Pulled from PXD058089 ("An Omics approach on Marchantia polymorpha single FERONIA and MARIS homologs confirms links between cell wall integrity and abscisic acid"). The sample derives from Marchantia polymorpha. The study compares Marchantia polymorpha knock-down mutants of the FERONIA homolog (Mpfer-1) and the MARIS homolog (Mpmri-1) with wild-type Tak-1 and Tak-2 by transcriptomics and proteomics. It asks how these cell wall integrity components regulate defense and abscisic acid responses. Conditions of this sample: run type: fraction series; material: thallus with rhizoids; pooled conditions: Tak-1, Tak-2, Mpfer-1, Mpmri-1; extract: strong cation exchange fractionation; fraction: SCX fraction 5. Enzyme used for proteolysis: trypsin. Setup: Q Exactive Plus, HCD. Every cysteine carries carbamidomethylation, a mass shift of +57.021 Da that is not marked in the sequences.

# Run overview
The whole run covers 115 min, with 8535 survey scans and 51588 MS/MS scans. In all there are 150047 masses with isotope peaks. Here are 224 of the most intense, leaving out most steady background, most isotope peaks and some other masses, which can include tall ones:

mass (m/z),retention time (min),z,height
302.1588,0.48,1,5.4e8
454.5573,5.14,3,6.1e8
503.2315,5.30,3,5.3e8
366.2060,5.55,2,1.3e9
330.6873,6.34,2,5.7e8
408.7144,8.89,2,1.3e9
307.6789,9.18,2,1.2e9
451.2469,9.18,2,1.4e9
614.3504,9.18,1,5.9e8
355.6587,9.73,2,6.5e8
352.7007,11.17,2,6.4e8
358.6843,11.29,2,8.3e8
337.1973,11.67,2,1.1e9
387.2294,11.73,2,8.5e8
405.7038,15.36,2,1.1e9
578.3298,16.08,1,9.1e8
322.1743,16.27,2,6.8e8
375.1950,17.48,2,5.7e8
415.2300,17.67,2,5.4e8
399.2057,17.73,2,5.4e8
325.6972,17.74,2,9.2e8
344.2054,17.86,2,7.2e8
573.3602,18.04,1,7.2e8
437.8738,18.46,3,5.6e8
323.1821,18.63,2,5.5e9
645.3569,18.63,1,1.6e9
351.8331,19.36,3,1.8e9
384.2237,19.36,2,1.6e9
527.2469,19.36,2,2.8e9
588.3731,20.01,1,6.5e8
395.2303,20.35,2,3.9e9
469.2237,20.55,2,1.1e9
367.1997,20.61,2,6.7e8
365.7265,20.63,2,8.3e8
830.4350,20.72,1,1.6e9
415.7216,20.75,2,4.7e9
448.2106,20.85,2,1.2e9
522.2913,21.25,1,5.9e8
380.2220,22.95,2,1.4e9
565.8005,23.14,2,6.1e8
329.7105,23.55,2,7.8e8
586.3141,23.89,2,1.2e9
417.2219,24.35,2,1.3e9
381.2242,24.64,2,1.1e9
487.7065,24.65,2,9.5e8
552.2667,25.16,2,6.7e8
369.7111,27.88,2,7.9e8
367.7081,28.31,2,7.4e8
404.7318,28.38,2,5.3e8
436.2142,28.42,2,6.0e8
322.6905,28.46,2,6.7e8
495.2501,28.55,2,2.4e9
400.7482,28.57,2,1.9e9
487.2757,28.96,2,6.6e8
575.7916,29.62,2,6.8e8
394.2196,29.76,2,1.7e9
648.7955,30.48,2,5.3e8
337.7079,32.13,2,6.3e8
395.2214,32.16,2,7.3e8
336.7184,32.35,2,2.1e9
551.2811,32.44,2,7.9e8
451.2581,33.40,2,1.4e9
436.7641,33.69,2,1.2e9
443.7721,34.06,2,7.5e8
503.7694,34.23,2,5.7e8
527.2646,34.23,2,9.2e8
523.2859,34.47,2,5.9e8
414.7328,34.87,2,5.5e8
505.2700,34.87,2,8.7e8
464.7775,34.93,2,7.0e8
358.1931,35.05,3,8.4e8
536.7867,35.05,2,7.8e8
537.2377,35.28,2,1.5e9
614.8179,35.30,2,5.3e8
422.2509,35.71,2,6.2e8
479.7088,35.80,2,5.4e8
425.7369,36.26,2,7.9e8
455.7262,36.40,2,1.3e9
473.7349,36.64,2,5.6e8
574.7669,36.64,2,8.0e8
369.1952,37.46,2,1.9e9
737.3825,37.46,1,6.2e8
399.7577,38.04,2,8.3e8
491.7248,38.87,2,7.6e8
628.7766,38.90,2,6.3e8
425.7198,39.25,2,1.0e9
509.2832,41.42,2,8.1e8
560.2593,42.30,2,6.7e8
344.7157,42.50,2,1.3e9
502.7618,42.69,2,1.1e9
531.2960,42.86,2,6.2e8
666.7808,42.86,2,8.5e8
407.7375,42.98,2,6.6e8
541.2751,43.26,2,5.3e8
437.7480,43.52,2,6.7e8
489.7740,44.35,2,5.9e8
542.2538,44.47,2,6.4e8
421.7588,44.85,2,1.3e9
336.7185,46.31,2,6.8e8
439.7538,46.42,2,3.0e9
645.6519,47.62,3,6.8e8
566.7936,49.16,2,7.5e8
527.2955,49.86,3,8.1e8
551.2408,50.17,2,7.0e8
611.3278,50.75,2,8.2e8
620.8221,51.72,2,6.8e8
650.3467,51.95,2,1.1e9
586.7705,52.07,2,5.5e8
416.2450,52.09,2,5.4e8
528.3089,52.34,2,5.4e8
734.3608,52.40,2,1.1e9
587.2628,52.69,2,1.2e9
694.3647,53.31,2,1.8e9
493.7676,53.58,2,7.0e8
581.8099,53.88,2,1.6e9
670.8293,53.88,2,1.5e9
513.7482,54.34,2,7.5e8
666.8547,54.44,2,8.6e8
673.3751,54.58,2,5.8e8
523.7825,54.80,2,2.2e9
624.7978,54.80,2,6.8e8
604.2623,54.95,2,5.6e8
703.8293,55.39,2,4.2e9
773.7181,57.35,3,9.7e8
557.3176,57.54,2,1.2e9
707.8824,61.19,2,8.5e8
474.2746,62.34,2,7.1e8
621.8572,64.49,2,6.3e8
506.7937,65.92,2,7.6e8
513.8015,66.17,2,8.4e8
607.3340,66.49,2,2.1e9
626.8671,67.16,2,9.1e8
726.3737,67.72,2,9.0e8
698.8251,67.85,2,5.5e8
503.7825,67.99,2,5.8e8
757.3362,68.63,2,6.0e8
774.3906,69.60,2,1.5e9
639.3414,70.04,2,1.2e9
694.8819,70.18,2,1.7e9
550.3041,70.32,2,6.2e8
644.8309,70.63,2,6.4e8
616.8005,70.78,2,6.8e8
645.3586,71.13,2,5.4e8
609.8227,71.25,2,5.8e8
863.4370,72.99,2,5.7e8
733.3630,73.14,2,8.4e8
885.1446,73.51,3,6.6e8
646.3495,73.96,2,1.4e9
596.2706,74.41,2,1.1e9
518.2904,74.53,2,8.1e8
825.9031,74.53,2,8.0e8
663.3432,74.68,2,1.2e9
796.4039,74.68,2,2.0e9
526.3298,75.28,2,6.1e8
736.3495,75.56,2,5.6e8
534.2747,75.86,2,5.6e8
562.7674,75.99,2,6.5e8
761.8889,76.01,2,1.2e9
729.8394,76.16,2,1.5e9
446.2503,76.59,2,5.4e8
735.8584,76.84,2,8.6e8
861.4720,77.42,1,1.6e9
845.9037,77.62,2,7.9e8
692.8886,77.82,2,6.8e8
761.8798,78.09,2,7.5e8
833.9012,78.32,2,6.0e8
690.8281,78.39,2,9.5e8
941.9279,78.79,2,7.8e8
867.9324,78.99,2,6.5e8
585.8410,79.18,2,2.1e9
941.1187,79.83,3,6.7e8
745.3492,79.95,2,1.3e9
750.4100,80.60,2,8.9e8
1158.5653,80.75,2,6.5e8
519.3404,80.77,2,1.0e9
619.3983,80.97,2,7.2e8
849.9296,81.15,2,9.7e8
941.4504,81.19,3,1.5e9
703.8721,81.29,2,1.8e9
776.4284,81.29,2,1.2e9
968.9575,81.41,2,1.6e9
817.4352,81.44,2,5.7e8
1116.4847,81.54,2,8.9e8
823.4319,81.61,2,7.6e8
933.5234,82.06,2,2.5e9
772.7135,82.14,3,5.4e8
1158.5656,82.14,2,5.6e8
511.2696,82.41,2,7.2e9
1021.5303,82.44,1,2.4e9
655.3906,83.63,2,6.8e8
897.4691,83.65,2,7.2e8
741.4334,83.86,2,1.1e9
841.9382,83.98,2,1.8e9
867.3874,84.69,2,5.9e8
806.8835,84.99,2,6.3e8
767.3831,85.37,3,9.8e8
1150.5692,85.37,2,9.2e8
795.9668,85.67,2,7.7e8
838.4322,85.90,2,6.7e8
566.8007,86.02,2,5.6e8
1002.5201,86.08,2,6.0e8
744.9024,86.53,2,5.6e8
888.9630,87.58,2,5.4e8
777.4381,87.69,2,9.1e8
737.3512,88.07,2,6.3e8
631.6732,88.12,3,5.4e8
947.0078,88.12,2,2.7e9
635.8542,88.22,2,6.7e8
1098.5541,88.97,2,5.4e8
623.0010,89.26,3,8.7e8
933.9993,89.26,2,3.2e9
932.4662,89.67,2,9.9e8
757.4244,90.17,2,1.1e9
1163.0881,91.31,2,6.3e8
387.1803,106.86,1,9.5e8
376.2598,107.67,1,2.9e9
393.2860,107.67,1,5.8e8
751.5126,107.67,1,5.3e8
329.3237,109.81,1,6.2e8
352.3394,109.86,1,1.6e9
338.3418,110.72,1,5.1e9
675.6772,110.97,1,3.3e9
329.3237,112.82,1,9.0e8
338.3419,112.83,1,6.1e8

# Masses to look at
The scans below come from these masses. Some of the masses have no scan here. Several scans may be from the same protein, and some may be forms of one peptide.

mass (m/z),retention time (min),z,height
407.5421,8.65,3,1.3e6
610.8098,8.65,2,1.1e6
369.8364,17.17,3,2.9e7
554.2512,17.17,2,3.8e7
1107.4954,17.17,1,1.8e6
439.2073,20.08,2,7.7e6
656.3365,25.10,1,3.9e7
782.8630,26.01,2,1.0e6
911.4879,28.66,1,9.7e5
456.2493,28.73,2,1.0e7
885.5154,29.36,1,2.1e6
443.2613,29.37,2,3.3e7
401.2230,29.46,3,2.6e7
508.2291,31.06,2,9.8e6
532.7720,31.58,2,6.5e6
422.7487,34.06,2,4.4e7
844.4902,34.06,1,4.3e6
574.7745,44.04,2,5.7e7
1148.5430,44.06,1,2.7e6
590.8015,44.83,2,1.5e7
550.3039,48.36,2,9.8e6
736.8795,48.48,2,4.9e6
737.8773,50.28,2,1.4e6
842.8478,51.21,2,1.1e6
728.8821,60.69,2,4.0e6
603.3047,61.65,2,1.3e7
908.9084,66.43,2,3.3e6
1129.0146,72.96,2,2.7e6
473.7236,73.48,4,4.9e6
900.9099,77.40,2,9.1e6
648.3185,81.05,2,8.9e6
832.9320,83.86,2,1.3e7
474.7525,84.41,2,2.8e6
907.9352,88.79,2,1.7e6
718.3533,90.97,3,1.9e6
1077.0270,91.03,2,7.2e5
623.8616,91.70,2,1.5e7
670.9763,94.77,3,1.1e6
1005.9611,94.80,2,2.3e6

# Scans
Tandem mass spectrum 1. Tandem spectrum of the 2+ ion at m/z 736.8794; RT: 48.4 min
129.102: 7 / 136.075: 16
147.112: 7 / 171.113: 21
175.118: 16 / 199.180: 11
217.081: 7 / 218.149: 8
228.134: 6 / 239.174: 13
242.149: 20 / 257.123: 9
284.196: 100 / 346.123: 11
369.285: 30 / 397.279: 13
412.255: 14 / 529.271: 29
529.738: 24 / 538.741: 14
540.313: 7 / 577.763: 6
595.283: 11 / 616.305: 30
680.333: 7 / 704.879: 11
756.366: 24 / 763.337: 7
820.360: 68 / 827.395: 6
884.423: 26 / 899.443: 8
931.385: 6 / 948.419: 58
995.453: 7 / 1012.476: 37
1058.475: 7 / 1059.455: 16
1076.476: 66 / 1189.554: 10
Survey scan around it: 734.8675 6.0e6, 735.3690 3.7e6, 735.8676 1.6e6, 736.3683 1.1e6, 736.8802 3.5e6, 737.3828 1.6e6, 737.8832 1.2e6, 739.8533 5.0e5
Candidate: IGLIQQGM(+15.99)SPQER
P(correct): 0.99
Fragment assignments: y1 (175.12), y4 (529.27), y5 (616.31), y6 (763.34), y7 (820.36), y8 (948.42), y9 (1076.48), y9 2+ (538.74), y10 (1189.55), y10 2+ (595.28), y12 2+ (680.33), b2 (171.11), b3 (284.20), b4 (397.28), y7-CH4SO (756.37), y8-CH4SO (884.42), y8-NH3 (931.39), y9-CH4SO (1012.48), y9-H2O (1058.48), y9-NH3 (1059.46), y9-H2O 2+ (529.74), a4 (369.29), precursor-CH4SO 2+ (704.88), int(IQ) (242.15), int(QQ) (257.12), int(GLIQ) (412.26)

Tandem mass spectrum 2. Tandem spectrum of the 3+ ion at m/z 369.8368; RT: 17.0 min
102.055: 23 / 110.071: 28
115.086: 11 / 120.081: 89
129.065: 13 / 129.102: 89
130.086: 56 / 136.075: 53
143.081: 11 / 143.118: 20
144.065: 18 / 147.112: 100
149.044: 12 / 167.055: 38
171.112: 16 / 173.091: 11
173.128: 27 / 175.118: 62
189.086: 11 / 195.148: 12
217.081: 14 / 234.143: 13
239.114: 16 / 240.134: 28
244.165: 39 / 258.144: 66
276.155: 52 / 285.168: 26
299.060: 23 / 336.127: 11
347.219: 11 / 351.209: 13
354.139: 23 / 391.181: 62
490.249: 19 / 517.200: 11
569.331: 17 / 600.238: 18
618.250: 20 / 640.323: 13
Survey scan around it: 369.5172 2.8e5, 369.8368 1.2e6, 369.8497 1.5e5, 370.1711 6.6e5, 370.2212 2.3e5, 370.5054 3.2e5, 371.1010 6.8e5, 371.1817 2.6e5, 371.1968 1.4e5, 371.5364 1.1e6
Candidate: DTHYTVDEK
P(correct): 0.99
Fragment assignments: y1 (147.11), y2 (276.16), y3 (391.18), y4 (490.25), b2 (217.08), b3 (354.14), b4 (517.20), b5 (618.25), y1-H2O (129.10), y1-NH3 (130.09), y2-H2O (258.14), b3-H2O (336.13), b5-H2O (600.24), a2 (189.09), int(TH) (239.11), imm. E (102.06), imm. H (110.07), imm. Y (136.08)

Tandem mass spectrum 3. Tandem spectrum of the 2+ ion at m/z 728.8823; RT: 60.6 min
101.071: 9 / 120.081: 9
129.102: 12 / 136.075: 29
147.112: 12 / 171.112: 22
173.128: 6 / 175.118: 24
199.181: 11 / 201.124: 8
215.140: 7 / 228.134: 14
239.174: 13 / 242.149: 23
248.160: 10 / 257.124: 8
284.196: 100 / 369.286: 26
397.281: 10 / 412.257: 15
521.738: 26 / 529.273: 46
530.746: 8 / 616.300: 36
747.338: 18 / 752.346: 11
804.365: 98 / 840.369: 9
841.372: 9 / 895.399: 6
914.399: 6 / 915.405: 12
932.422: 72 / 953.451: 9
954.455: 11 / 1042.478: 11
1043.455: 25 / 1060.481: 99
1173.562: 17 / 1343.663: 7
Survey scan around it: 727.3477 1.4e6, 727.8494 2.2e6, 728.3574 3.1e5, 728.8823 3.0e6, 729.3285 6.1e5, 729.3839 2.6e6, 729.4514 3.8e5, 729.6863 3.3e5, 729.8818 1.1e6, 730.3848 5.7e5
Compared with scan 1, this peptide measures about 15.99 Da lighter. The peaks in common include that scan's b2, b3, b4, y1, y4 and y5. Shifted by that mass, divided by the ion's charge: that scan's y6 to 747.34, y7 to 804.37, y8 to 932.42, y9 to 1060.48, y9 2+ to 530.75.
Candidate: IGLIQQGMSPQER
P(correct): 0.99
Fragment assignments: y1 (175.12), y4 (529.27), y5 (616.30), y6 (747.34), y7 (804.37), y8 (932.42), y9 (1060.48), y9 2+ (530.75), y10 (1173.56), y12 (1343.66), b2 (171.11), b3 (284.20), b4 (397.28), y8-H2O (914.40), y8-NH3 (915.41), y9-H2O (1042.48), y9-NH3 (1043.46), y9-H2O 2+ (521.74), a4 (369.29), int(IQ) (242.15), int(QQ) (257.12), int(GLIQ) (412.26), imm. Q (101.07)

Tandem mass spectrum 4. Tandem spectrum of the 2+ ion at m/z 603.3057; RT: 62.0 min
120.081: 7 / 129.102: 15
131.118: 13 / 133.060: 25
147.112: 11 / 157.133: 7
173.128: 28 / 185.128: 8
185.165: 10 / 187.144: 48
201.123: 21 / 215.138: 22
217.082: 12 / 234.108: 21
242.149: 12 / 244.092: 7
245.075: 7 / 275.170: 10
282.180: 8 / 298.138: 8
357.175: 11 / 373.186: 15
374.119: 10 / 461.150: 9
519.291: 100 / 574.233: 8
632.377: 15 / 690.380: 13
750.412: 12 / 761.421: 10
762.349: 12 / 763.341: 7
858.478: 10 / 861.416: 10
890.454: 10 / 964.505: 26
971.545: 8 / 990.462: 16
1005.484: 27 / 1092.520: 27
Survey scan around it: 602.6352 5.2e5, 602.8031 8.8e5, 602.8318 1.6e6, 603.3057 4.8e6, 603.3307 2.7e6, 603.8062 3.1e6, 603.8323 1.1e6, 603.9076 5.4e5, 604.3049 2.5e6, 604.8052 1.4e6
Candidate: LSDEEIPFQK
P(correct): 0.99
Fragment assignments: y1 (147.11), y2 (275.17), y4 (519.29), y5 (632.38), y6 (761.42), y7 (890.45), y8 (1005.48), y9 (1092.52), b2 (201.12), b5 (574.23), y1-H2O (129.10), b3-H2O (298.14), a2 (173.13), int(DE-CO) (217.08), int(DE) (245.08), int(PFQ) (373.19), int(DEE) (374.12), int(SDEE) (461.15), imm. F (120.08)

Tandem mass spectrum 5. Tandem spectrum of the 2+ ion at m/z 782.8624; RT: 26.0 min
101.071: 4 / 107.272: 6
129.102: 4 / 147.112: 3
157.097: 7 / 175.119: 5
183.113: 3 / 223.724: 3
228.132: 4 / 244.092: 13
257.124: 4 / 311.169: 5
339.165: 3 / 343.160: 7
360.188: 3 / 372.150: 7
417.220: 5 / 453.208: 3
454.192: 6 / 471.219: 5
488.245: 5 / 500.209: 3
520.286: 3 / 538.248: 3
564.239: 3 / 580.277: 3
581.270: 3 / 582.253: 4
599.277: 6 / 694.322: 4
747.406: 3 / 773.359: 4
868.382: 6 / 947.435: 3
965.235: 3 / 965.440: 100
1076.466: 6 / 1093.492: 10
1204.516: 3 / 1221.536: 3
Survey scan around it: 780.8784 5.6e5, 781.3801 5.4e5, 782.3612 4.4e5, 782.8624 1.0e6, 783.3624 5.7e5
Candidate: VGADQQPSSNYGGQR at M+1
P(correct): 0.99
Fragment assignments: y1 (175.12), y4 (417.22), y5 (580.28), y6 (694.32), y8 (868.38), y9 (965.44), y10 (1093.49), b2 (157.10), b3 (228.13), b4 (343.16), b5 (471.22), b6 (599.28), b12 (1204.52), y9-H2O (947.44), y10-NH3 (1076.47), y10-H2O 2+ (538.25), b5-H2O (453.21), b5-NH3 (454.19), b6-H2O (581.27), b6-NH3 (582.25), a2 (129.10), precursor-H2O 2+ (773.36), int(DQ) (244.09), int(QQ) (257.12), int(DQQ) (372.15), imm. Q (101.07)

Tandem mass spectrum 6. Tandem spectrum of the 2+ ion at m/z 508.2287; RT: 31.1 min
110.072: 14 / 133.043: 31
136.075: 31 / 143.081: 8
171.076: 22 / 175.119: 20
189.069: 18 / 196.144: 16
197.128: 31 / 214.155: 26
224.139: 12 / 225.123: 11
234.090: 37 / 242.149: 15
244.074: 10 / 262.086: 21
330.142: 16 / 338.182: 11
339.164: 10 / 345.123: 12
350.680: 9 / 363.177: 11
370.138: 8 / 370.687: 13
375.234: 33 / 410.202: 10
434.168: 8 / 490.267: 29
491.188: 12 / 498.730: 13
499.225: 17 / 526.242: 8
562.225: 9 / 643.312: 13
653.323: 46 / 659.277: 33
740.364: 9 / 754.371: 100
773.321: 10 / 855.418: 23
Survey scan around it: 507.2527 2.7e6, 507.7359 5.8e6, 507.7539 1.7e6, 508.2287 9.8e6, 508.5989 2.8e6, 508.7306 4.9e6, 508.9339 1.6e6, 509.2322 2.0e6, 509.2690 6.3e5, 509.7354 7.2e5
Candidate: CTTYDSLR
P(correct): 0.99
Fragment assignments: y1 (175.12), y3 (375.23), y5 (653.32), y6 (754.37), y7 (855.42), b2 (262.09), b2-H2O (244.07), b3-H2O (345.12), a1 (133.04), a2 (234.09), precursor-H2O 2+ (499.23), imm. Y (136.08)

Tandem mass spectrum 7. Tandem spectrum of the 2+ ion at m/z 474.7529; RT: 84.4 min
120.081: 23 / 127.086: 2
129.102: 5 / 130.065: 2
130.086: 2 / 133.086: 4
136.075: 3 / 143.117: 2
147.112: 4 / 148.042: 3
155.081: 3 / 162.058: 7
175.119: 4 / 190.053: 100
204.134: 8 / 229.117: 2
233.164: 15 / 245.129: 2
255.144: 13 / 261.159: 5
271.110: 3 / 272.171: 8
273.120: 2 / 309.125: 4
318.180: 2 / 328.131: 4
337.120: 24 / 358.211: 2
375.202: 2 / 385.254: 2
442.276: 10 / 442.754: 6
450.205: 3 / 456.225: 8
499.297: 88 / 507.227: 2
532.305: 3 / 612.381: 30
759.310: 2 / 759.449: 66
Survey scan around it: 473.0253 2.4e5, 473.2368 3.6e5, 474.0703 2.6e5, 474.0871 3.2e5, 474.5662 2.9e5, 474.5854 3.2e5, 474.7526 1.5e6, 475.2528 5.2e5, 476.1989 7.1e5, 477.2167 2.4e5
Candidate: (+42.01)-M(+15.99)FLGGLPR
P(correct): 0.99
Fragment assignments: y1 (175.12), y2 (272.17), y3 (385.25), y4 (442.28), y5 (499.30), y6 (612.38), y7 (759.45), b1 (190.05), b2 (337.12), b3 (450.21), b4 (507.23), y2-NH3 (255.14), b2-CH4SO (273.12), a1 (162.06), a2 (309.13), precursor-CH4SO 2+ (442.75), int(FL-CO) (233.16), int(FL) (261.16), int(FLG) (318.18), int(FLGG) (375.20), imm. F (120.08)

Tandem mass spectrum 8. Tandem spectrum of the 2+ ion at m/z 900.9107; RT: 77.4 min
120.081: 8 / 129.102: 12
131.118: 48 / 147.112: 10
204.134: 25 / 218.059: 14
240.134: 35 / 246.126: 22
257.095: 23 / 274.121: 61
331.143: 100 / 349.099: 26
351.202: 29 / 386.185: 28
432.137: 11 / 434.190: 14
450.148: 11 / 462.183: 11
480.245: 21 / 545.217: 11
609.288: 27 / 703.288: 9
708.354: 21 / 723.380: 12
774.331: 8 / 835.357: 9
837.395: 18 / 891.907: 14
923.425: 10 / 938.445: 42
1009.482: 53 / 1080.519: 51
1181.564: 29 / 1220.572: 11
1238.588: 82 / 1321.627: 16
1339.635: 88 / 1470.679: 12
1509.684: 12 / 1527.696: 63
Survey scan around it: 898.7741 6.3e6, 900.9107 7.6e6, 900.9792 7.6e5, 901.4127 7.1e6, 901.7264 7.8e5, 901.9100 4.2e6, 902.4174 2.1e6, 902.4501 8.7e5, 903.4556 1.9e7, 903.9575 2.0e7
Candidate: LCGMTGTAATEVEEFGK
P(correct): 0.99
Fragment assignments: y1 (147.11), y2 (204.13), y3 (351.20), y4 (480.25), y5 (609.29), y6 (708.35), y7 (837.40), y8 (938.45), y9 (1009.48), y10 (1080.52), y11 (1181.56), y12 (1238.59), y13 (1339.64), y14 (1470.68), y15 (1527.70), b2 (274.12), b3 (331.14), b4 (462.18), y1-H2O (129.10), y12-H2O (1220.57), y13-H2O (1321.63), y15-H2O (1509.68), y16-H2O 2+ (835.36), b5-H2O (545.22), b7-H2O (703.29), b8-H2O (774.33), a2 (246.13), a4 (434.19), precursor-H2O 2+ (891.91), int(CG) (218.06), int(CGM) (349.10), int(CGMT) (450.15), imm. F (120.08)

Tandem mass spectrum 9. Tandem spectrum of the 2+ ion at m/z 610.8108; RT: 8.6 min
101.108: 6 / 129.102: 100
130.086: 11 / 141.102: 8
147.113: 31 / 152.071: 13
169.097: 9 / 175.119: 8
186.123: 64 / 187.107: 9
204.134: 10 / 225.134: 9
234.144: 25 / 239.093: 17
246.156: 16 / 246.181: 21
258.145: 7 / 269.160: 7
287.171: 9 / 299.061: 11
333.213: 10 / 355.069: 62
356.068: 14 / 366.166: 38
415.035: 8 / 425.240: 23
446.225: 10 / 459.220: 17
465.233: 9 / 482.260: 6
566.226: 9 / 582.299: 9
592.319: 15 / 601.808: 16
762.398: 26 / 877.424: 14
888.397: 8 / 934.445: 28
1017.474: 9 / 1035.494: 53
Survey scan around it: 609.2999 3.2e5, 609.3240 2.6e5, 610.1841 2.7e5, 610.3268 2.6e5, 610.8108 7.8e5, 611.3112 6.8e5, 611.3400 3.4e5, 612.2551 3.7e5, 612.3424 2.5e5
Candidate: GKTGN(+0.98)GATAEVSK
P(correct): 0.99
Fragment assignments: y1 (147.11), y2 (234.14), y3 (333.21), y8 (762.40), y9 (877.42), y10 (934.45), y11 (1035.49), y12 2+ (582.30), b2 (186.12), b3 (287.17), b5 (459.22), b10 (888.40), y1-H2O (129.10), y1-NH3 (130.09), y11-H2O (1017.47), b2-NH3 (169.10), b3-H2O (269.16), precursor-H2O 2+ (601.81), int(VS) (187.11), imm. K (101.11)

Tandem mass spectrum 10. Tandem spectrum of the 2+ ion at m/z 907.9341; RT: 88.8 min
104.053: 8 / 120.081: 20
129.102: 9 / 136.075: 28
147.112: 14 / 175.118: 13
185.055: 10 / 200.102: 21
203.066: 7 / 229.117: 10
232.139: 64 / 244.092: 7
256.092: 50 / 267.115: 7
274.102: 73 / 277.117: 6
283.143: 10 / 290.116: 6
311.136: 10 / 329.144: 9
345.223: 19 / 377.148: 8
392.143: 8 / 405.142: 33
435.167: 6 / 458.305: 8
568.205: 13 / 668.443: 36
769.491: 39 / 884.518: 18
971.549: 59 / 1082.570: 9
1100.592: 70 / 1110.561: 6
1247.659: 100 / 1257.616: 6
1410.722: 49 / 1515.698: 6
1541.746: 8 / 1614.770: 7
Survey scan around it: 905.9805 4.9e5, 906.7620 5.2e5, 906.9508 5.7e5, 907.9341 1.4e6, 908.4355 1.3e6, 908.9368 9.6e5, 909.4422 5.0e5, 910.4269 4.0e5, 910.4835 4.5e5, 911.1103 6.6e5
Candidate: DSAMYFESDTPLLIGR
P(correct): 0.99
Fragment assignments: y1 (175.12), y2 (232.14), y3 (345.22), y4 (458.31), y6 (668.44), y7 (769.49), y8 (884.52), y9 (971.55), y10 (1100.59), y11 (1247.66), y12 (1410.72), b2 (203.07), b3 (274.10), b4 (405.14), b5 (568.21), b2-H2O (185.06), b3-H2O (256.09), a4 (377.15), int(FE) (277.12), int(YF-CO) (283.14), int(SAM) (290.12), int(YF) (311.14), imm. M (104.05), imm. F (120.08), imm. Y (136.08)

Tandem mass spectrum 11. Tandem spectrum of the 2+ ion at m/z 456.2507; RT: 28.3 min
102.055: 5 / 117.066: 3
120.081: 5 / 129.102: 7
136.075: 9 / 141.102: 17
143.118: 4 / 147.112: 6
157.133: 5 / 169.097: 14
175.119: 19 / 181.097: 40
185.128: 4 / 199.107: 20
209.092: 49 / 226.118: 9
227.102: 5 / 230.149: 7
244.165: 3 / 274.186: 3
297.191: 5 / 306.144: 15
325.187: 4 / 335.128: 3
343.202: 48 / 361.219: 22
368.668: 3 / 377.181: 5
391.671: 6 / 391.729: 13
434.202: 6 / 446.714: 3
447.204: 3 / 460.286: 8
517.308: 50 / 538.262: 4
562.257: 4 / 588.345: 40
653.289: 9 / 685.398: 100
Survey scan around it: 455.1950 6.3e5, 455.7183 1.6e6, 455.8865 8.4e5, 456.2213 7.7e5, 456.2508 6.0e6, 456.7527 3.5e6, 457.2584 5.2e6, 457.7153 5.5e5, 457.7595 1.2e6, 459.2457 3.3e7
Candidate: EPPAGVSVR
P(correct): 0.99
Fragment assignments: y1 (175.12), y2 (274.19), y3 (361.22), y4 (460.29), y5 (517.31), y6 (588.35), y7 (685.40), y7 2+ (343.20), y8 2+ (391.73), b2 (227.10), b2-H2O (209.09), b3-H2O (306.14), b4-H2O (377.18), b5-H2O (434.20), a1 (102.06), a2 (199.11), int(PA-CO) (141.10), int(PA) (169.10), int(PAG) (226.12), int(PAGV) (325.19)

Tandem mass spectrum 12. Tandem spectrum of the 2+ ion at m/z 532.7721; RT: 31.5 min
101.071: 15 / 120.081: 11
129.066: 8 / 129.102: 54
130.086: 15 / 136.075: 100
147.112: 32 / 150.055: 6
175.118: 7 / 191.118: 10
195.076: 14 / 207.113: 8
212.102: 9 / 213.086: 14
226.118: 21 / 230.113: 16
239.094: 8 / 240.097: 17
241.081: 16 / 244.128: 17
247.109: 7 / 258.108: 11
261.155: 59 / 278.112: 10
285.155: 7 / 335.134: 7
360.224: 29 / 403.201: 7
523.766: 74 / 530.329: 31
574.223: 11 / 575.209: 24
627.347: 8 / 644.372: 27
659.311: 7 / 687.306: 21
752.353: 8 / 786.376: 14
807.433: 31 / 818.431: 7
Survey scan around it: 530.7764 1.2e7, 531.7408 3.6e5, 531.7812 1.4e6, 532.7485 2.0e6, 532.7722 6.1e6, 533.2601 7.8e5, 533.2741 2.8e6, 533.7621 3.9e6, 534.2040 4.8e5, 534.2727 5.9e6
Candidate: QEYNGLVNK
P(correct): 0.99
Fragment assignments: y1 (147.11), y2 (261.16), y3 (360.22), y5 (530.33), y6 (644.37), y7 (807.43), b2 (258.11), y1-H2O (129.10), y1-NH3 (130.09), y2-NH3 (244.13), y6-NH3 (627.35), b2-H2O (240.10), b2-NH3 (241.08), b5-H2O (574.22), b5-NH3 (575.21), b6-H2O (687.31), b7-H2O (786.38), a1 (101.07), a2 (230.11), precursor-H2O 2+ (523.77), int(YN) (278.11), int(NGL) (285.16), int(YNG) (335.13), imm. Y (136.08)

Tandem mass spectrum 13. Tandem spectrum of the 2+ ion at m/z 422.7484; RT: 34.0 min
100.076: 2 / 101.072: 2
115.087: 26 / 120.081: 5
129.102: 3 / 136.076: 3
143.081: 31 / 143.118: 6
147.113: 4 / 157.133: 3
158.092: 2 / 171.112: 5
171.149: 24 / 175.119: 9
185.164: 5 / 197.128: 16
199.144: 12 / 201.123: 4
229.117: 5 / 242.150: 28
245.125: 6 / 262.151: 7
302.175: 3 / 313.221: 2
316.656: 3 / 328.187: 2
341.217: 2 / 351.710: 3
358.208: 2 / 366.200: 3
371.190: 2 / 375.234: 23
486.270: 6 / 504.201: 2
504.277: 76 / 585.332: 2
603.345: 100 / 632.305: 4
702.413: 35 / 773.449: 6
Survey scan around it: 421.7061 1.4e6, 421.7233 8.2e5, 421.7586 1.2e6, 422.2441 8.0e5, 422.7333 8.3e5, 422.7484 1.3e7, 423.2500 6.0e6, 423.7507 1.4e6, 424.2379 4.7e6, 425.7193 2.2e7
Candidate: AAVVEISR
P(correct): 0.99
Fragment assignments: y1 (175.12), y2 (262.15), y3 (375.23), y4 (504.28), y5 (603.35), y5 2+ (302.18), y6 (702.41), y6 2+ (351.71), y7 (773.45), b2 (143.08), b3 (242.15), b4 (341.22), y1-NH3 (158.09), y2-NH3 (245.13), y3-NH3 (358.21), y4-H2O (486.27), y5-H2O (585.33), a2 (115.09), a4 (313.22), int(AV-CO) (143.12), int(AV) (171.11), int(VV-CO) (171.15), int(VV) (199.14), int(IS) (201.12), int(VE) (229.12), int(VVE) (328.19)

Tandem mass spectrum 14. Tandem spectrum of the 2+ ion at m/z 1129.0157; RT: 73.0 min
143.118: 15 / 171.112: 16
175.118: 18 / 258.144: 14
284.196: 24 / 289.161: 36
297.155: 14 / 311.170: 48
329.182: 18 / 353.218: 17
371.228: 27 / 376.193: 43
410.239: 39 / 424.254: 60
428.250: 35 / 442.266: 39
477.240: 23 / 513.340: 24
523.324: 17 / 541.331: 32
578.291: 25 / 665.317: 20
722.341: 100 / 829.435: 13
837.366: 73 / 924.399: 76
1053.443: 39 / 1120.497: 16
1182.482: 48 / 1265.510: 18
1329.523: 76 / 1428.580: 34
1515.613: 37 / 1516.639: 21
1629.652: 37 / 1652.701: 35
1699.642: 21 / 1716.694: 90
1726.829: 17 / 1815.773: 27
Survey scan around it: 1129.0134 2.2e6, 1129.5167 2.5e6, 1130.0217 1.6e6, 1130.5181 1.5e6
Candidate: unknown

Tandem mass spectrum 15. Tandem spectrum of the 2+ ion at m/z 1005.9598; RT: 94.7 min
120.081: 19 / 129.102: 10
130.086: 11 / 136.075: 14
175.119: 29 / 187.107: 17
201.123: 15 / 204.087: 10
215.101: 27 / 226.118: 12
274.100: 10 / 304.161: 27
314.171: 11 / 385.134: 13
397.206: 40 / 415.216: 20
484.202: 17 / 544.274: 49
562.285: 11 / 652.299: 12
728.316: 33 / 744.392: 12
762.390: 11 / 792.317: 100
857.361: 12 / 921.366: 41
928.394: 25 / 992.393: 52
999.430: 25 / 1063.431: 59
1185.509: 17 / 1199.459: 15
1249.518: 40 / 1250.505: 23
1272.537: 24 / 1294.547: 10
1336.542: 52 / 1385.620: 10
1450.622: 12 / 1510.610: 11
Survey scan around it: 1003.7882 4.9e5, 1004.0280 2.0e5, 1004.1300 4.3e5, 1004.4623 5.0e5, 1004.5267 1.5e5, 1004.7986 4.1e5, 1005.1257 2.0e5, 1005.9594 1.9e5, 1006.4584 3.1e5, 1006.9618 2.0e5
Candidate: DVVTFLSWAAEPEM(+15.99)DER
P(correct): 0.99
Fragment assignments: y1 (175.12), y2 (304.16), y6 (792.32), y7 (921.37), y8 (992.39), y9 (1063.43), y10 (1249.52), y11 (1336.54), b2 (215.10), b3 (314.17), b4 (415.22), b5 (562.29), b7 (762.39), y6-CH4SO (728.32), y7-CH4SO (857.36), y8-CH4SO (928.39), y9-CH4SO (999.43), y10-CH4SO (1185.51), y11-CH4SO (1272.54), y12-CH4SO (1385.62), b4-H2O (397.21), b5-H2O (544.27), b7-H2O (744.39), a2 (187.11), int(VT) (201.12), imm. F (120.08)

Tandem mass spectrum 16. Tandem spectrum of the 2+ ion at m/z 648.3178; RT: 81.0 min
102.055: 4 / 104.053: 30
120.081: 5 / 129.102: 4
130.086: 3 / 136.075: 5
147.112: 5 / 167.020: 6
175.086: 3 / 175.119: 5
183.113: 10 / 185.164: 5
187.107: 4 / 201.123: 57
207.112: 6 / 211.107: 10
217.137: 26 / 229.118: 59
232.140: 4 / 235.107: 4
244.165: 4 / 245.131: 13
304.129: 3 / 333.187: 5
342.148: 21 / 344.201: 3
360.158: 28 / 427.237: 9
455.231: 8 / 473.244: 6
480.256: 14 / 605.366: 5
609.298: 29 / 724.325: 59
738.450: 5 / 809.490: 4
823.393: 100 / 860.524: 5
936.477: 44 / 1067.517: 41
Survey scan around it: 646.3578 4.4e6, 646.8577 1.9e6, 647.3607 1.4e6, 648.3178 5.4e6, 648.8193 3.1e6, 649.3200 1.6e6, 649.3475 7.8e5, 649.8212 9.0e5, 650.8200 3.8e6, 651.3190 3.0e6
Candidate: EVMIVDEFTGR
P(correct): 0.99
Fragment assignments: y1 (175.12), y2 (232.14), y3 (333.19), y4 (480.26), y5 (609.30), y6 (724.33), y7 (823.39), y8 (936.48), y9 (1067.52), b2 (229.12), b3 (360.16), b4 (473.24), b2-H2O (211.11), b3-H2O (342.15), b4-H2O (455.23), a1 (102.06), a2 (201.12), int(MI-CO) (217.14), int(MI) (245.13), int(VMI) (344.20), imm. M (104.05), imm. F (120.08)

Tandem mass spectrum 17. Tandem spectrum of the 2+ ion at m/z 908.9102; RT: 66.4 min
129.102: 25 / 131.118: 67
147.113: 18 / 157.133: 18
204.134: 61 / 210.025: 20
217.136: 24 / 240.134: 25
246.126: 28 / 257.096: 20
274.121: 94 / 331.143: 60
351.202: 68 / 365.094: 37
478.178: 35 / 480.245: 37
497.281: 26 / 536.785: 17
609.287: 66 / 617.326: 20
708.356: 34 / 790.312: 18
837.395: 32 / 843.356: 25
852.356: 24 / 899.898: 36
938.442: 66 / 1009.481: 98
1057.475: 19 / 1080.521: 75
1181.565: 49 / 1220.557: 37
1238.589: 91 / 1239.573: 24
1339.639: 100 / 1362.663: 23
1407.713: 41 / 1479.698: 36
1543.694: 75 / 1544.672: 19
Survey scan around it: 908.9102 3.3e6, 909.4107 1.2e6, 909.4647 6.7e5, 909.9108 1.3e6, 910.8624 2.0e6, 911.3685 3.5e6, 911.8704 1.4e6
Against scan 8, this peptide measures about 16.00 Da heavier. Shared peaks include scan 8's y6, y7, y8, y9, y10, y11, y12 and y13. Moved by the same mass: that scan's b4 to 478.18, y15 to 1543.69.
Candidate: LCGM(+15.99)TGTAATEVEEFGK
P(correct): 0.99
Fragment assignments: y1 (147.11), y2 (204.13), y3 (351.20), y4 (480.25), y5 (609.29), y6 (708.36), y7 (837.40), y8 (938.44), y9 (1009.48), y10 (1080.52), y11 (1181.57), y12 (1238.59), y13 (1339.64), y15 (1543.69), b2 (274.12), b3 (331.14), b4 (478.18), y1-H2O (129.10), y15-CH4SO (1479.70), y16-H2O 2+ (843.36), a2 (246.13), precursor-H2O 2+ (899.90), int(CGM(+15.99)) (365.09)

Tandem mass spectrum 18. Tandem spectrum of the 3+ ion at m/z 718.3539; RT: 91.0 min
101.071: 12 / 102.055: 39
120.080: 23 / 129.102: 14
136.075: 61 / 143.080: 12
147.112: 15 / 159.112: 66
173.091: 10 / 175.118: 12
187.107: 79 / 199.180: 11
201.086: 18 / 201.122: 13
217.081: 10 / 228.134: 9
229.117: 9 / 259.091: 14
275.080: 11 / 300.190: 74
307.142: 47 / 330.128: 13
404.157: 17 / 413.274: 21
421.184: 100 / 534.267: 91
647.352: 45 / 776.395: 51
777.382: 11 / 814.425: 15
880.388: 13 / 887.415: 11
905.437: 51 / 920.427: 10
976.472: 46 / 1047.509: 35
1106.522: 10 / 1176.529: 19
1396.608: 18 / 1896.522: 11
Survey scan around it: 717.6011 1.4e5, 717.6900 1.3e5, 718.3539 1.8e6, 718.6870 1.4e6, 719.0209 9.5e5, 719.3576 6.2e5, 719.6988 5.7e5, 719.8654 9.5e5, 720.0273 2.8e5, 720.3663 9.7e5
Candidate: SVLLSEQGYEAAEEILNCK
P(correct): 0.99
Fragment assignments: y1 (147.11), y2 (307.14), y3 (421.18), y4 (534.27), y5 (647.35), y6 (776.40), y7 (905.44), y8 (976.47), y9 (1047.51), b2 (187.11), b3 (300.19), b4 (413.27), b8 (814.43), b10 (1106.52), y1-H2O (129.10), y3-NH3 (404.16), a2 (159.11), int(AA) (143.08), int(EA-CO) (173.09), int(EA) (201.09), int(LS) (201.12), int(SE) (217.08), int(LN) (228.13), int(EE) (259.09), int(NC) (275.08), int(AEE) (330.13), imm. Q (101.07), imm. E (102.06), imm. Y (136.08)

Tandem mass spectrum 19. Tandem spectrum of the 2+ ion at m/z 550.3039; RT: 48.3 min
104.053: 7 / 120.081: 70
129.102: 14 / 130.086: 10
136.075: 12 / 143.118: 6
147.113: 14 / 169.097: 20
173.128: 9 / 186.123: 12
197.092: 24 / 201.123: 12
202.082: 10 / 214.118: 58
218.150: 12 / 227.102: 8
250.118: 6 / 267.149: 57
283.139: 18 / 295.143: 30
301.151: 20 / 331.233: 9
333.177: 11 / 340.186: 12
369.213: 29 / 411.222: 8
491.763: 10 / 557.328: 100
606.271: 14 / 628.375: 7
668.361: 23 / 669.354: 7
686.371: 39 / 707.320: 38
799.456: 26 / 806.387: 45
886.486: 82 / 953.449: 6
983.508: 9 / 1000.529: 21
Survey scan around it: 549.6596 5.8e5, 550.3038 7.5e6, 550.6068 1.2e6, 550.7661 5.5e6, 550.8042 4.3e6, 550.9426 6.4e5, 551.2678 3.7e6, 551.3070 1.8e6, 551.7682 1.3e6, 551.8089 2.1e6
Candidate: VNSLEPELAK
P(correct): 0.99
Fragment assignments: y1 (147.11), y2 (218.15), y3 (331.23), y5 (557.33), y6 (686.37), y7 (799.46), y8 (886.49), y9 (1000.53), b2 (214.12), b3 (301.15), y1-H2O (129.10), y1-NH3 (130.09), y2-NH3 (201.12), y6-H2O (668.36), y9-NH3 (983.51), y9-H2O 2+ (491.76), b2-NH3 (197.09), b3-H2O (283.14), a2 (186.12), int(NS) (202.08), int(EP) (227.10), int(LEP) (340.19), int(PELA) (411.22)
Probably mixed in: FFVTGTDGEK (2+), giving b2 (295.14), y3 (333.18), y6 (606.27), y7 (707.32), y8 (806.39)

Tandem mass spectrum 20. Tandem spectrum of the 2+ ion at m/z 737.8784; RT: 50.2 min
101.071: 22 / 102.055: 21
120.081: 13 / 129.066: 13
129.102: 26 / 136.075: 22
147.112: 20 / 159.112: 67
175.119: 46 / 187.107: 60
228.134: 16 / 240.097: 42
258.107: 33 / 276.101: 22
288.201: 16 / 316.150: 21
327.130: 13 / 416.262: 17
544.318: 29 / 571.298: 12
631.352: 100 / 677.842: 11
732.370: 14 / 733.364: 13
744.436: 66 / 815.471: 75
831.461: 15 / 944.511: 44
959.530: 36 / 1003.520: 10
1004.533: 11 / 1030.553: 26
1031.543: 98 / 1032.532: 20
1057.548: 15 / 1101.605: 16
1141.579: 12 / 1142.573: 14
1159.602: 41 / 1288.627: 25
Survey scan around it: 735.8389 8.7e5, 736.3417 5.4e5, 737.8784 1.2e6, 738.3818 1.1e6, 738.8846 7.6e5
Candidate: SVEQSEALSQQLR
P(correct): 0.99
Fragment assignments: y1 (175.12), y2 (288.20), y3 (416.26), y4 (544.32), y5 (631.35), y6 (744.44), y7 (815.47), y8 (944.51), y9 (1031.54), y10 (1159.60), y11 (1288.63), b2 (187.11), b3 (316.15), y10-H2O (1141.58), y10-NH3 (1142.57), y10-H2O 2+ (571.30), a2 (159.11), int(EQ-H2O) (240.10), int(EQ) (258.11), imm. Q (101.07), imm. E (102.06)

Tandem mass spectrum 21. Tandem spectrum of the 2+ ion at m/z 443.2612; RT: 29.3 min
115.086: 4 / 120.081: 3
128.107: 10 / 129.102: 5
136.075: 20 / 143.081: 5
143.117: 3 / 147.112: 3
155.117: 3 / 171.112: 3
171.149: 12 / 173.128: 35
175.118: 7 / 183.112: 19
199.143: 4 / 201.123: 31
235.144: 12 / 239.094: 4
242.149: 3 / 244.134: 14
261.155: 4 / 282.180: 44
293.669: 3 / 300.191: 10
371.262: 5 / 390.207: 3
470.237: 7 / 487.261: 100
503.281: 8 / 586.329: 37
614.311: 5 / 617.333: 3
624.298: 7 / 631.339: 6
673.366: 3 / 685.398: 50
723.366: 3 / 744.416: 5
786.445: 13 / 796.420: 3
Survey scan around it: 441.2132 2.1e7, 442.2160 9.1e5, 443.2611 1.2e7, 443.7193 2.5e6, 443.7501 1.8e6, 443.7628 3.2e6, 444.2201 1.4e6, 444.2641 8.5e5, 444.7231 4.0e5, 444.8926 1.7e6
Candidate: VTVVPTNR
P(correct): 0.99
Fragment assignments: y1 (175.12), y3 (390.21), y4 (487.26), y4 2+ (244.13), y5 (586.33), y5 2+ (293.67), y6 (685.40), y7 (786.45), b2 (201.12), b3 (300.19), y4-NH3 (470.24), b2-H2O (183.11), b3-H2O (282.18), a2 (173.13), int(VV-CO) (171.15), int(VV) (199.14)

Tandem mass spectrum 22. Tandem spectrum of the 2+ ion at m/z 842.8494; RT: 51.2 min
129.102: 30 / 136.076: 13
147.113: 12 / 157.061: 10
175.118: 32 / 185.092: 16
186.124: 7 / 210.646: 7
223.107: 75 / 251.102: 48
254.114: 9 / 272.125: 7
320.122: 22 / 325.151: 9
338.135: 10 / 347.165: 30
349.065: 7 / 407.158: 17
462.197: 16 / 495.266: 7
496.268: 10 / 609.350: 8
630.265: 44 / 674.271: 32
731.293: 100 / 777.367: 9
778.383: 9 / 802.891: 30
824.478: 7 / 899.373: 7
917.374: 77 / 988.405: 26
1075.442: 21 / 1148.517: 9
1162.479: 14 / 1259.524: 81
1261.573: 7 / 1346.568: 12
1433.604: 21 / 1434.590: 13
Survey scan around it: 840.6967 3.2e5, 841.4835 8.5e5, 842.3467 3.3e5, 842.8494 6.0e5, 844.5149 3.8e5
Candidate: SYSSPSSAWGPDDGDR at M+1
P(correct): 0.99
Fragment assignments: y1 (175.12), y3 (347.17), y4 (462.20), y6 (674.27), y7 (731.29), y8 (917.37), y9 (988.41), y10 (1075.44), y11 (1162.48), y12 (1259.52), y12 2+ (630.27), y13 (1346.57), y14 (1433.60), b2 (251.10), b3 (338.14), y8-H2O (899.37), b3-H2O (320.12), b4-H2O (407.16), a2 (223.11), int(SP) (185.09), int(SSP-H2O) (254.11), int(SSP) (272.13), imm. Y (136.08)

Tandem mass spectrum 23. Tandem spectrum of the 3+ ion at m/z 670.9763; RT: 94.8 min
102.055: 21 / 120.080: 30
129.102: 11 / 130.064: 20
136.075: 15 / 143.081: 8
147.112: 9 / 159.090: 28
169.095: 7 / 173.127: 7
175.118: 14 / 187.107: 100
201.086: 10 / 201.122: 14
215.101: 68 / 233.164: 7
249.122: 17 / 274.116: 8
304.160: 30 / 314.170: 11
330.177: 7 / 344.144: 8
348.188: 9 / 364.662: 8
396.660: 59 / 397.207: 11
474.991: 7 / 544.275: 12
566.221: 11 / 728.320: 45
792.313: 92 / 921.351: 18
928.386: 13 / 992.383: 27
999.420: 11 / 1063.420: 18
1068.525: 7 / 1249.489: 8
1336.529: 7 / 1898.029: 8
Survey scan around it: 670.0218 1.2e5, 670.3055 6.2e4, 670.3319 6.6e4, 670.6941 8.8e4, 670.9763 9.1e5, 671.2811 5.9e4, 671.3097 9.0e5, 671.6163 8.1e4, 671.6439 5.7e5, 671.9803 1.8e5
The same neutral mass as scan 15, at another charge and at about the same time. The peaks in common include scan 15's b3, y1, y2, y6, y7, y8, y9 and y11.
Candidate: DVVTFLSWAAEPEM(+15.99)DER
P(correct): 0.99
Fragment assignments: y1 (175.12), y2 (304.16), y4 (566.22), y6 (792.31), y6 2+ (396.66), y7 (921.35), y8 (992.38), y9 (1063.42), y10 (1249.49), y11 (1336.53), b2 (215.10), b3 (314.17), y6-CH4SO (728.32), y6-CH4SO 2+ (364.66), b4-H2O (397.21), b5-H2O (544.28), a2 (187.11), int(AA) (143.08), int(VT-CO) (173.13), int(AE) (201.09), int(VT) (201.12), int(TF) (249.12), int(SW) (274.12), int(VTF-H2O) (330.18), int(VTF) (348.19), imm. E (102.06), imm. F (120.08), imm. W (159.09)

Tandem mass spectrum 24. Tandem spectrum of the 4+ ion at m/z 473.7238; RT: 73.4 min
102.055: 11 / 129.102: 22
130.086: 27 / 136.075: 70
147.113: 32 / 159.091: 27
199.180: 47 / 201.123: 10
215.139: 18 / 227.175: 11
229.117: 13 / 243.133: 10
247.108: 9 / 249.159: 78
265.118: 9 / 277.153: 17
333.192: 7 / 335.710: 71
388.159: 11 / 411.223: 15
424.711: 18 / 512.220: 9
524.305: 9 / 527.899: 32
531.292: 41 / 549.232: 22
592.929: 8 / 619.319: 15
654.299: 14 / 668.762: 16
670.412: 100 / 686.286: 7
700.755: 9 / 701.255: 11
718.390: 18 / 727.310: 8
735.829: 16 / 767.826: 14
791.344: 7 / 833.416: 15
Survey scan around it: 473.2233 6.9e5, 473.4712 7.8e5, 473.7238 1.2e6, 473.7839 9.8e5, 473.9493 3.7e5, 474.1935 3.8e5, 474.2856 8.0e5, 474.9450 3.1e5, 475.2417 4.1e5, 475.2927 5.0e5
Candidate: none found

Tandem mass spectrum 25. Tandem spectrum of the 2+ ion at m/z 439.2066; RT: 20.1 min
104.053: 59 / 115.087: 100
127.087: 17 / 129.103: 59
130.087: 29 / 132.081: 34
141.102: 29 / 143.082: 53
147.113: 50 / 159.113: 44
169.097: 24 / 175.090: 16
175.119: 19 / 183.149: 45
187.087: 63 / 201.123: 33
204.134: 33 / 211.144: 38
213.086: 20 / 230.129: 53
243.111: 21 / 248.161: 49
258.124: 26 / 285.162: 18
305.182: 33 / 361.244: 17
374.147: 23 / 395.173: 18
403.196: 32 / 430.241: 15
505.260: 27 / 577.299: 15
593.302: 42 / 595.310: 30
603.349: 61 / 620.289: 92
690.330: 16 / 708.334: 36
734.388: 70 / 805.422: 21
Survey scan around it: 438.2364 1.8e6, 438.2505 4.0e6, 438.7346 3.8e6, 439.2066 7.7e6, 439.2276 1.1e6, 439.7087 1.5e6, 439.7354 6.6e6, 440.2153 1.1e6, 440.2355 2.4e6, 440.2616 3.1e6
Candidate: AWDAETGK
P(correct): 0.99
Fragment assignments: y1 (147.11), y2 (204.13), y3 (305.18), y5 (505.26), y6 (620.29), b2 (258.12), y1-H2O (129.10), y1-NH3 (130.09), y7-NH3 2+ (395.17), a2 (230.13)

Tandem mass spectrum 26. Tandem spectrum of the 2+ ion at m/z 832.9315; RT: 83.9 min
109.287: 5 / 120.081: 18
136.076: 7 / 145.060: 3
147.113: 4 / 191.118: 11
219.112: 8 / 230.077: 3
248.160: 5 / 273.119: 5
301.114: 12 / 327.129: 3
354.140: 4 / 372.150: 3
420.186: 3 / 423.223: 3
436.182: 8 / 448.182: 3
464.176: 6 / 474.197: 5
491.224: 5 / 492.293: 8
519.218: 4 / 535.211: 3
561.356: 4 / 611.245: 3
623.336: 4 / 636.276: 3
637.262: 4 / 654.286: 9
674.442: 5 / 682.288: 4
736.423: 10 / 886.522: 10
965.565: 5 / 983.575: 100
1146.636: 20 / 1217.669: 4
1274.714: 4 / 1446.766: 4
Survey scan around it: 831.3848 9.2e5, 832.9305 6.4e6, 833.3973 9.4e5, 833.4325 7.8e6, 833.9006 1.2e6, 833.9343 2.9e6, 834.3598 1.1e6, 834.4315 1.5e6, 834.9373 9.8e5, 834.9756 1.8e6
Candidate: FAN(+0.98)GGAYPPDLSLITK
P(correct): 0.98
Fragment assignments: y1 (147.11), y2 (248.16), y5 (561.36), y6 (674.44), y8 (886.52), y9 (983.58), y9 2+ (492.29), y10 (1146.64), y11 (1217.67), b2 (219.11), b5 (448.18), b6 (519.22), b7 (682.29), y9-H2O (965.57), a2 (191.12), a5 (420.19), a6 (491.22), a7 (654.29), int(N(+0.98)GG) (230.08), int(AN(+0.98)GG) (301.11), int(PPDL) (423.22), int(PPDLSL) (623.34), imm. F (120.08), imm. Y (136.08)

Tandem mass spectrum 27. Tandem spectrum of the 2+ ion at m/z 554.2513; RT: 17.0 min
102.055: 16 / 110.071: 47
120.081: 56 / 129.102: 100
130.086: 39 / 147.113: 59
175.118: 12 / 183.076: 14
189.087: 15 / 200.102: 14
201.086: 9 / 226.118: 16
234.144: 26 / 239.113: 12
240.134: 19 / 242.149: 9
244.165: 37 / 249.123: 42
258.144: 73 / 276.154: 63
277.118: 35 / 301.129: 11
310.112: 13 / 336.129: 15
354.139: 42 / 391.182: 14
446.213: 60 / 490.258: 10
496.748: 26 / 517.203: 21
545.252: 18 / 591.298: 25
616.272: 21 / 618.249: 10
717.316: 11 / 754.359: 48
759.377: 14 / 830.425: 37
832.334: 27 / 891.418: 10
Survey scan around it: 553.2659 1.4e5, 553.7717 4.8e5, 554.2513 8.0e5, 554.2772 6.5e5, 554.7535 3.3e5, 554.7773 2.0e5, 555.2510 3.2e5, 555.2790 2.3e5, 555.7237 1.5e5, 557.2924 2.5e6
The same neutral mass as scan 2, in a different charge state and at about the same time. The peaks in common include that scan's b3, b4, b5, y1, y2 and y3.
Candidate: DTHYTVDEK
P(correct): 0.99
Fragment assignments: y1 (147.11), y2 (276.15), y3 (391.18), y5 (591.30), y6 (754.36), y7 (891.42), y7 2+ (446.21), b3 (354.14), b4 (517.20), b5 (618.25), b6 (717.32), y1-H2O (129.10), y1-NH3 (130.09), y2-H2O (258.14), b3-H2O (336.13), a2 (189.09), int(TH) (239.11), int(HY) (301.13), imm. E (102.06), imm. H (110.07)

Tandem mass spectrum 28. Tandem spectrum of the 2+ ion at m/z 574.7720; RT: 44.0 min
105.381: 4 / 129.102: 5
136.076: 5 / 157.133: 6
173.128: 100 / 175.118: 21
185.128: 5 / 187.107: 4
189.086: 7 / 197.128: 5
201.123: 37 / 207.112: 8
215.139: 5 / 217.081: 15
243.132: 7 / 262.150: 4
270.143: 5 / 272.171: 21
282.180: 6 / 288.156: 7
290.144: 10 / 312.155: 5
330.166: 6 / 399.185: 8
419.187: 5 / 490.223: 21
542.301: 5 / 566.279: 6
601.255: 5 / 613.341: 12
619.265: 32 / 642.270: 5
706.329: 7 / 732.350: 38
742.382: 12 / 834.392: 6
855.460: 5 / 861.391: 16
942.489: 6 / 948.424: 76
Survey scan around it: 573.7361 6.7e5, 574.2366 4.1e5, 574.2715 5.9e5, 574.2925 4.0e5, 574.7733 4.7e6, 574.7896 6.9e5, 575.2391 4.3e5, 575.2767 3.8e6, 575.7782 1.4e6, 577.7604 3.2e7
Candidate: SLSELEAEDR
P(correct): 0.90
Fragment assignments: y1 (175.12), y2 (290.14), y3 (419.19), y4 (490.22), y5 (619.27), y6 (732.35), y7 (861.39), y8 (948.42), b2 (201.12), b3 (288.16), y5-H2O (601.26), b3-H2O (270.14), b4-H2O (399.19), a2 (173.13), int(SE-CO) (189.09), int(EL-CO) (215.14), int(SE) (217.08), int(EL) (243.13), int(LSE-H2O) (312.16), int(LSE) (330.17)

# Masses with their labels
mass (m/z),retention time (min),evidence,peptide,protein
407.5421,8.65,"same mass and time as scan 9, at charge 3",GKTGN(+0.98)GATAEVSK,Protein translocase subunit SecA (A0AAF6BGP6)
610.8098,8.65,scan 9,GKTGN(+0.98)GATAEVSK,Protein translocase subunit SecA (A0AAF6BGP6)
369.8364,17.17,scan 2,DTHYTVDEK,Protein translocase subunit SecA (A0AAF6BGP6)
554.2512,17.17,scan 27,DTHYTVDEK,Protein translocase subunit SecA (A0AAF6BGP6)
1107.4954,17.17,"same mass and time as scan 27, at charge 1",DTHYTVDEK,Protein translocase subunit SecA (A0AAF6BGP6)
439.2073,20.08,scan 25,AWDAETGK,Uncharacterized protein (A0A176W510)
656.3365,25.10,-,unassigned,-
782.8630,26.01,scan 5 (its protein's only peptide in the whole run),VGADQQPSSNYGGQR at M+1,RNA helicase (A0A176VMW9) (rests on one peptide)
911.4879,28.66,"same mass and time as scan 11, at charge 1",EPPAGVSVR,Cytochrome c domain-containing protein (A0A176WEB2)
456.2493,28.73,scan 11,EPPAGVSVR,Cytochrome c domain-containing protein (A0A176WEB2)
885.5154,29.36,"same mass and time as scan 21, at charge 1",VTVVPTNR,Protein translocase subunit SecA (A0AAF6BGP6)
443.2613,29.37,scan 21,VTVVPTNR,Protein translocase subunit SecA (A0AAF6BGP6)
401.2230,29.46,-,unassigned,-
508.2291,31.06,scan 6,CTTYDSLR,Protein translocase subunit SecA (A0AAF6BGP6)
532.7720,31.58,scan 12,QEYNGLVNK,Protein translocase subunit SecA (A0AAF6BGP6)
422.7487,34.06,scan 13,AAVVEISR,Protein translocase subunit SecA (A0AAF6BGP6)
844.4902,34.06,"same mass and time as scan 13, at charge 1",AAVVEISR,Protein translocase subunit SecA (A0AAF6BGP6)
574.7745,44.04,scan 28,SLSELEAEDR,Protein translocase subunit SecA (A0AAF6BGP6)
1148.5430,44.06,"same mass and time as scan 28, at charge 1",SLSELEAEDR,Protein translocase subunit SecA (A0AAF6BGP6)
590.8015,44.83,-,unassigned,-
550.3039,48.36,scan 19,VNSLEPELAK,Protein translocase subunit SecA (A0AAF6BGP6)
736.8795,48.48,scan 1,IGLIQQGM(+15.99)SPQER,Protein translocase subunit SecA (A0AAF6BGP6)
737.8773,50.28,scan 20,SVEQSEALSQQLR,Protein translocase subunit SecA (A0AAF6BGP6)
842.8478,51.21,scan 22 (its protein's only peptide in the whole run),SYSSPSSAWGPDDGDR at M+1,RNA helicase (A0A176VMW9) (rests on one peptide)
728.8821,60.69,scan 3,IGLIQQGMSPQER,Protein translocase subunit SecA (A0AAF6BGP6)
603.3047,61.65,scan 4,LSDEEIPFQK,Protein translocase subunit SecA (A0AAF6BGP6)
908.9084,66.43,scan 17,LCGM(+15.99)TGTAATEVEEFGK,Protein translocase subunit SecA (A0AAF6BGP6)
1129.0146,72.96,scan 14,unassigned,-
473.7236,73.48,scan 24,unassigned,-
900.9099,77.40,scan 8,LCGMTGTAATEVEEFGK,Protein translocase subunit SecA (A0AAF6BGP6)
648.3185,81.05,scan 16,EVMIVDEFTGR,Protein translocase subunit SecA (A0AAF6BGP6)
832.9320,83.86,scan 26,FAN(+0.98)GGAYPPDLSLITK,Cytochrome c domain-containing protein (A0A176WEB2)
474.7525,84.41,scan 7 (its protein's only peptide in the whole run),(+42.01)-M(+15.99)FLGGLPR,Mitochondrial import receptor subunit TOM6 homolog (A0AAF6ANW9) (rests on one peptide)
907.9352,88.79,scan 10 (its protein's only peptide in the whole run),DSAMYFESDTPLLIGR,Lycopene epsilon-cyclase (A0AAF6BWK1) (rests on one peptide)
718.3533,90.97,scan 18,SVLLSEQGYEAAEEILNCK,Protein translocase subunit SecA (A0AAF6BGP6)
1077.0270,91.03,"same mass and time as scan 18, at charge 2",SVLLSEQGYEAAEEILNCK,Protein translocase subunit SecA (A0AAF6BGP6)
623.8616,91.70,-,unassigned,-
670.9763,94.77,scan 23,DVVTFLSWAAEPEM(+15.99)DER,Cytochrome c domain-containing protein (A0A176WEB2)
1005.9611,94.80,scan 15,DVVTFLSWAAEPEM(+15.99)DER,Cytochrome c domain-containing protein (A0A176WEB2)

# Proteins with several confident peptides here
- Scans 1, 2, 3, 4, 6, 8, 9, 12, 13, 16, 17, 18, 19, 20, 21, 27 and 28: 14 peptides of Protein translocase subunit SecA (Mp_5g09750, A0AAF6BGP6). These scans cover residues 122-140, 257-269, 352-360, 363-381, 416-426, 471-487, 493-500, 521-528, 542-554, 624-633, 677-686, 906-913 and 1028-1040 of its 1058 residues.
- Scans 5 and 22: 2 peptides of RNA helicase (AXG93_3491s1080, A0A176VMW9). These scans cover residues 599-613 and 1169-1184 of its 1205 residues.
- Scans 11, 15, 23 and 26: 3 peptides of Cytochrome c domain-containing protein (AXG93_4859s1000, A0A176WEB2). These scans cover residues 180-195, 213-221 and 262-278 of its 318 residues.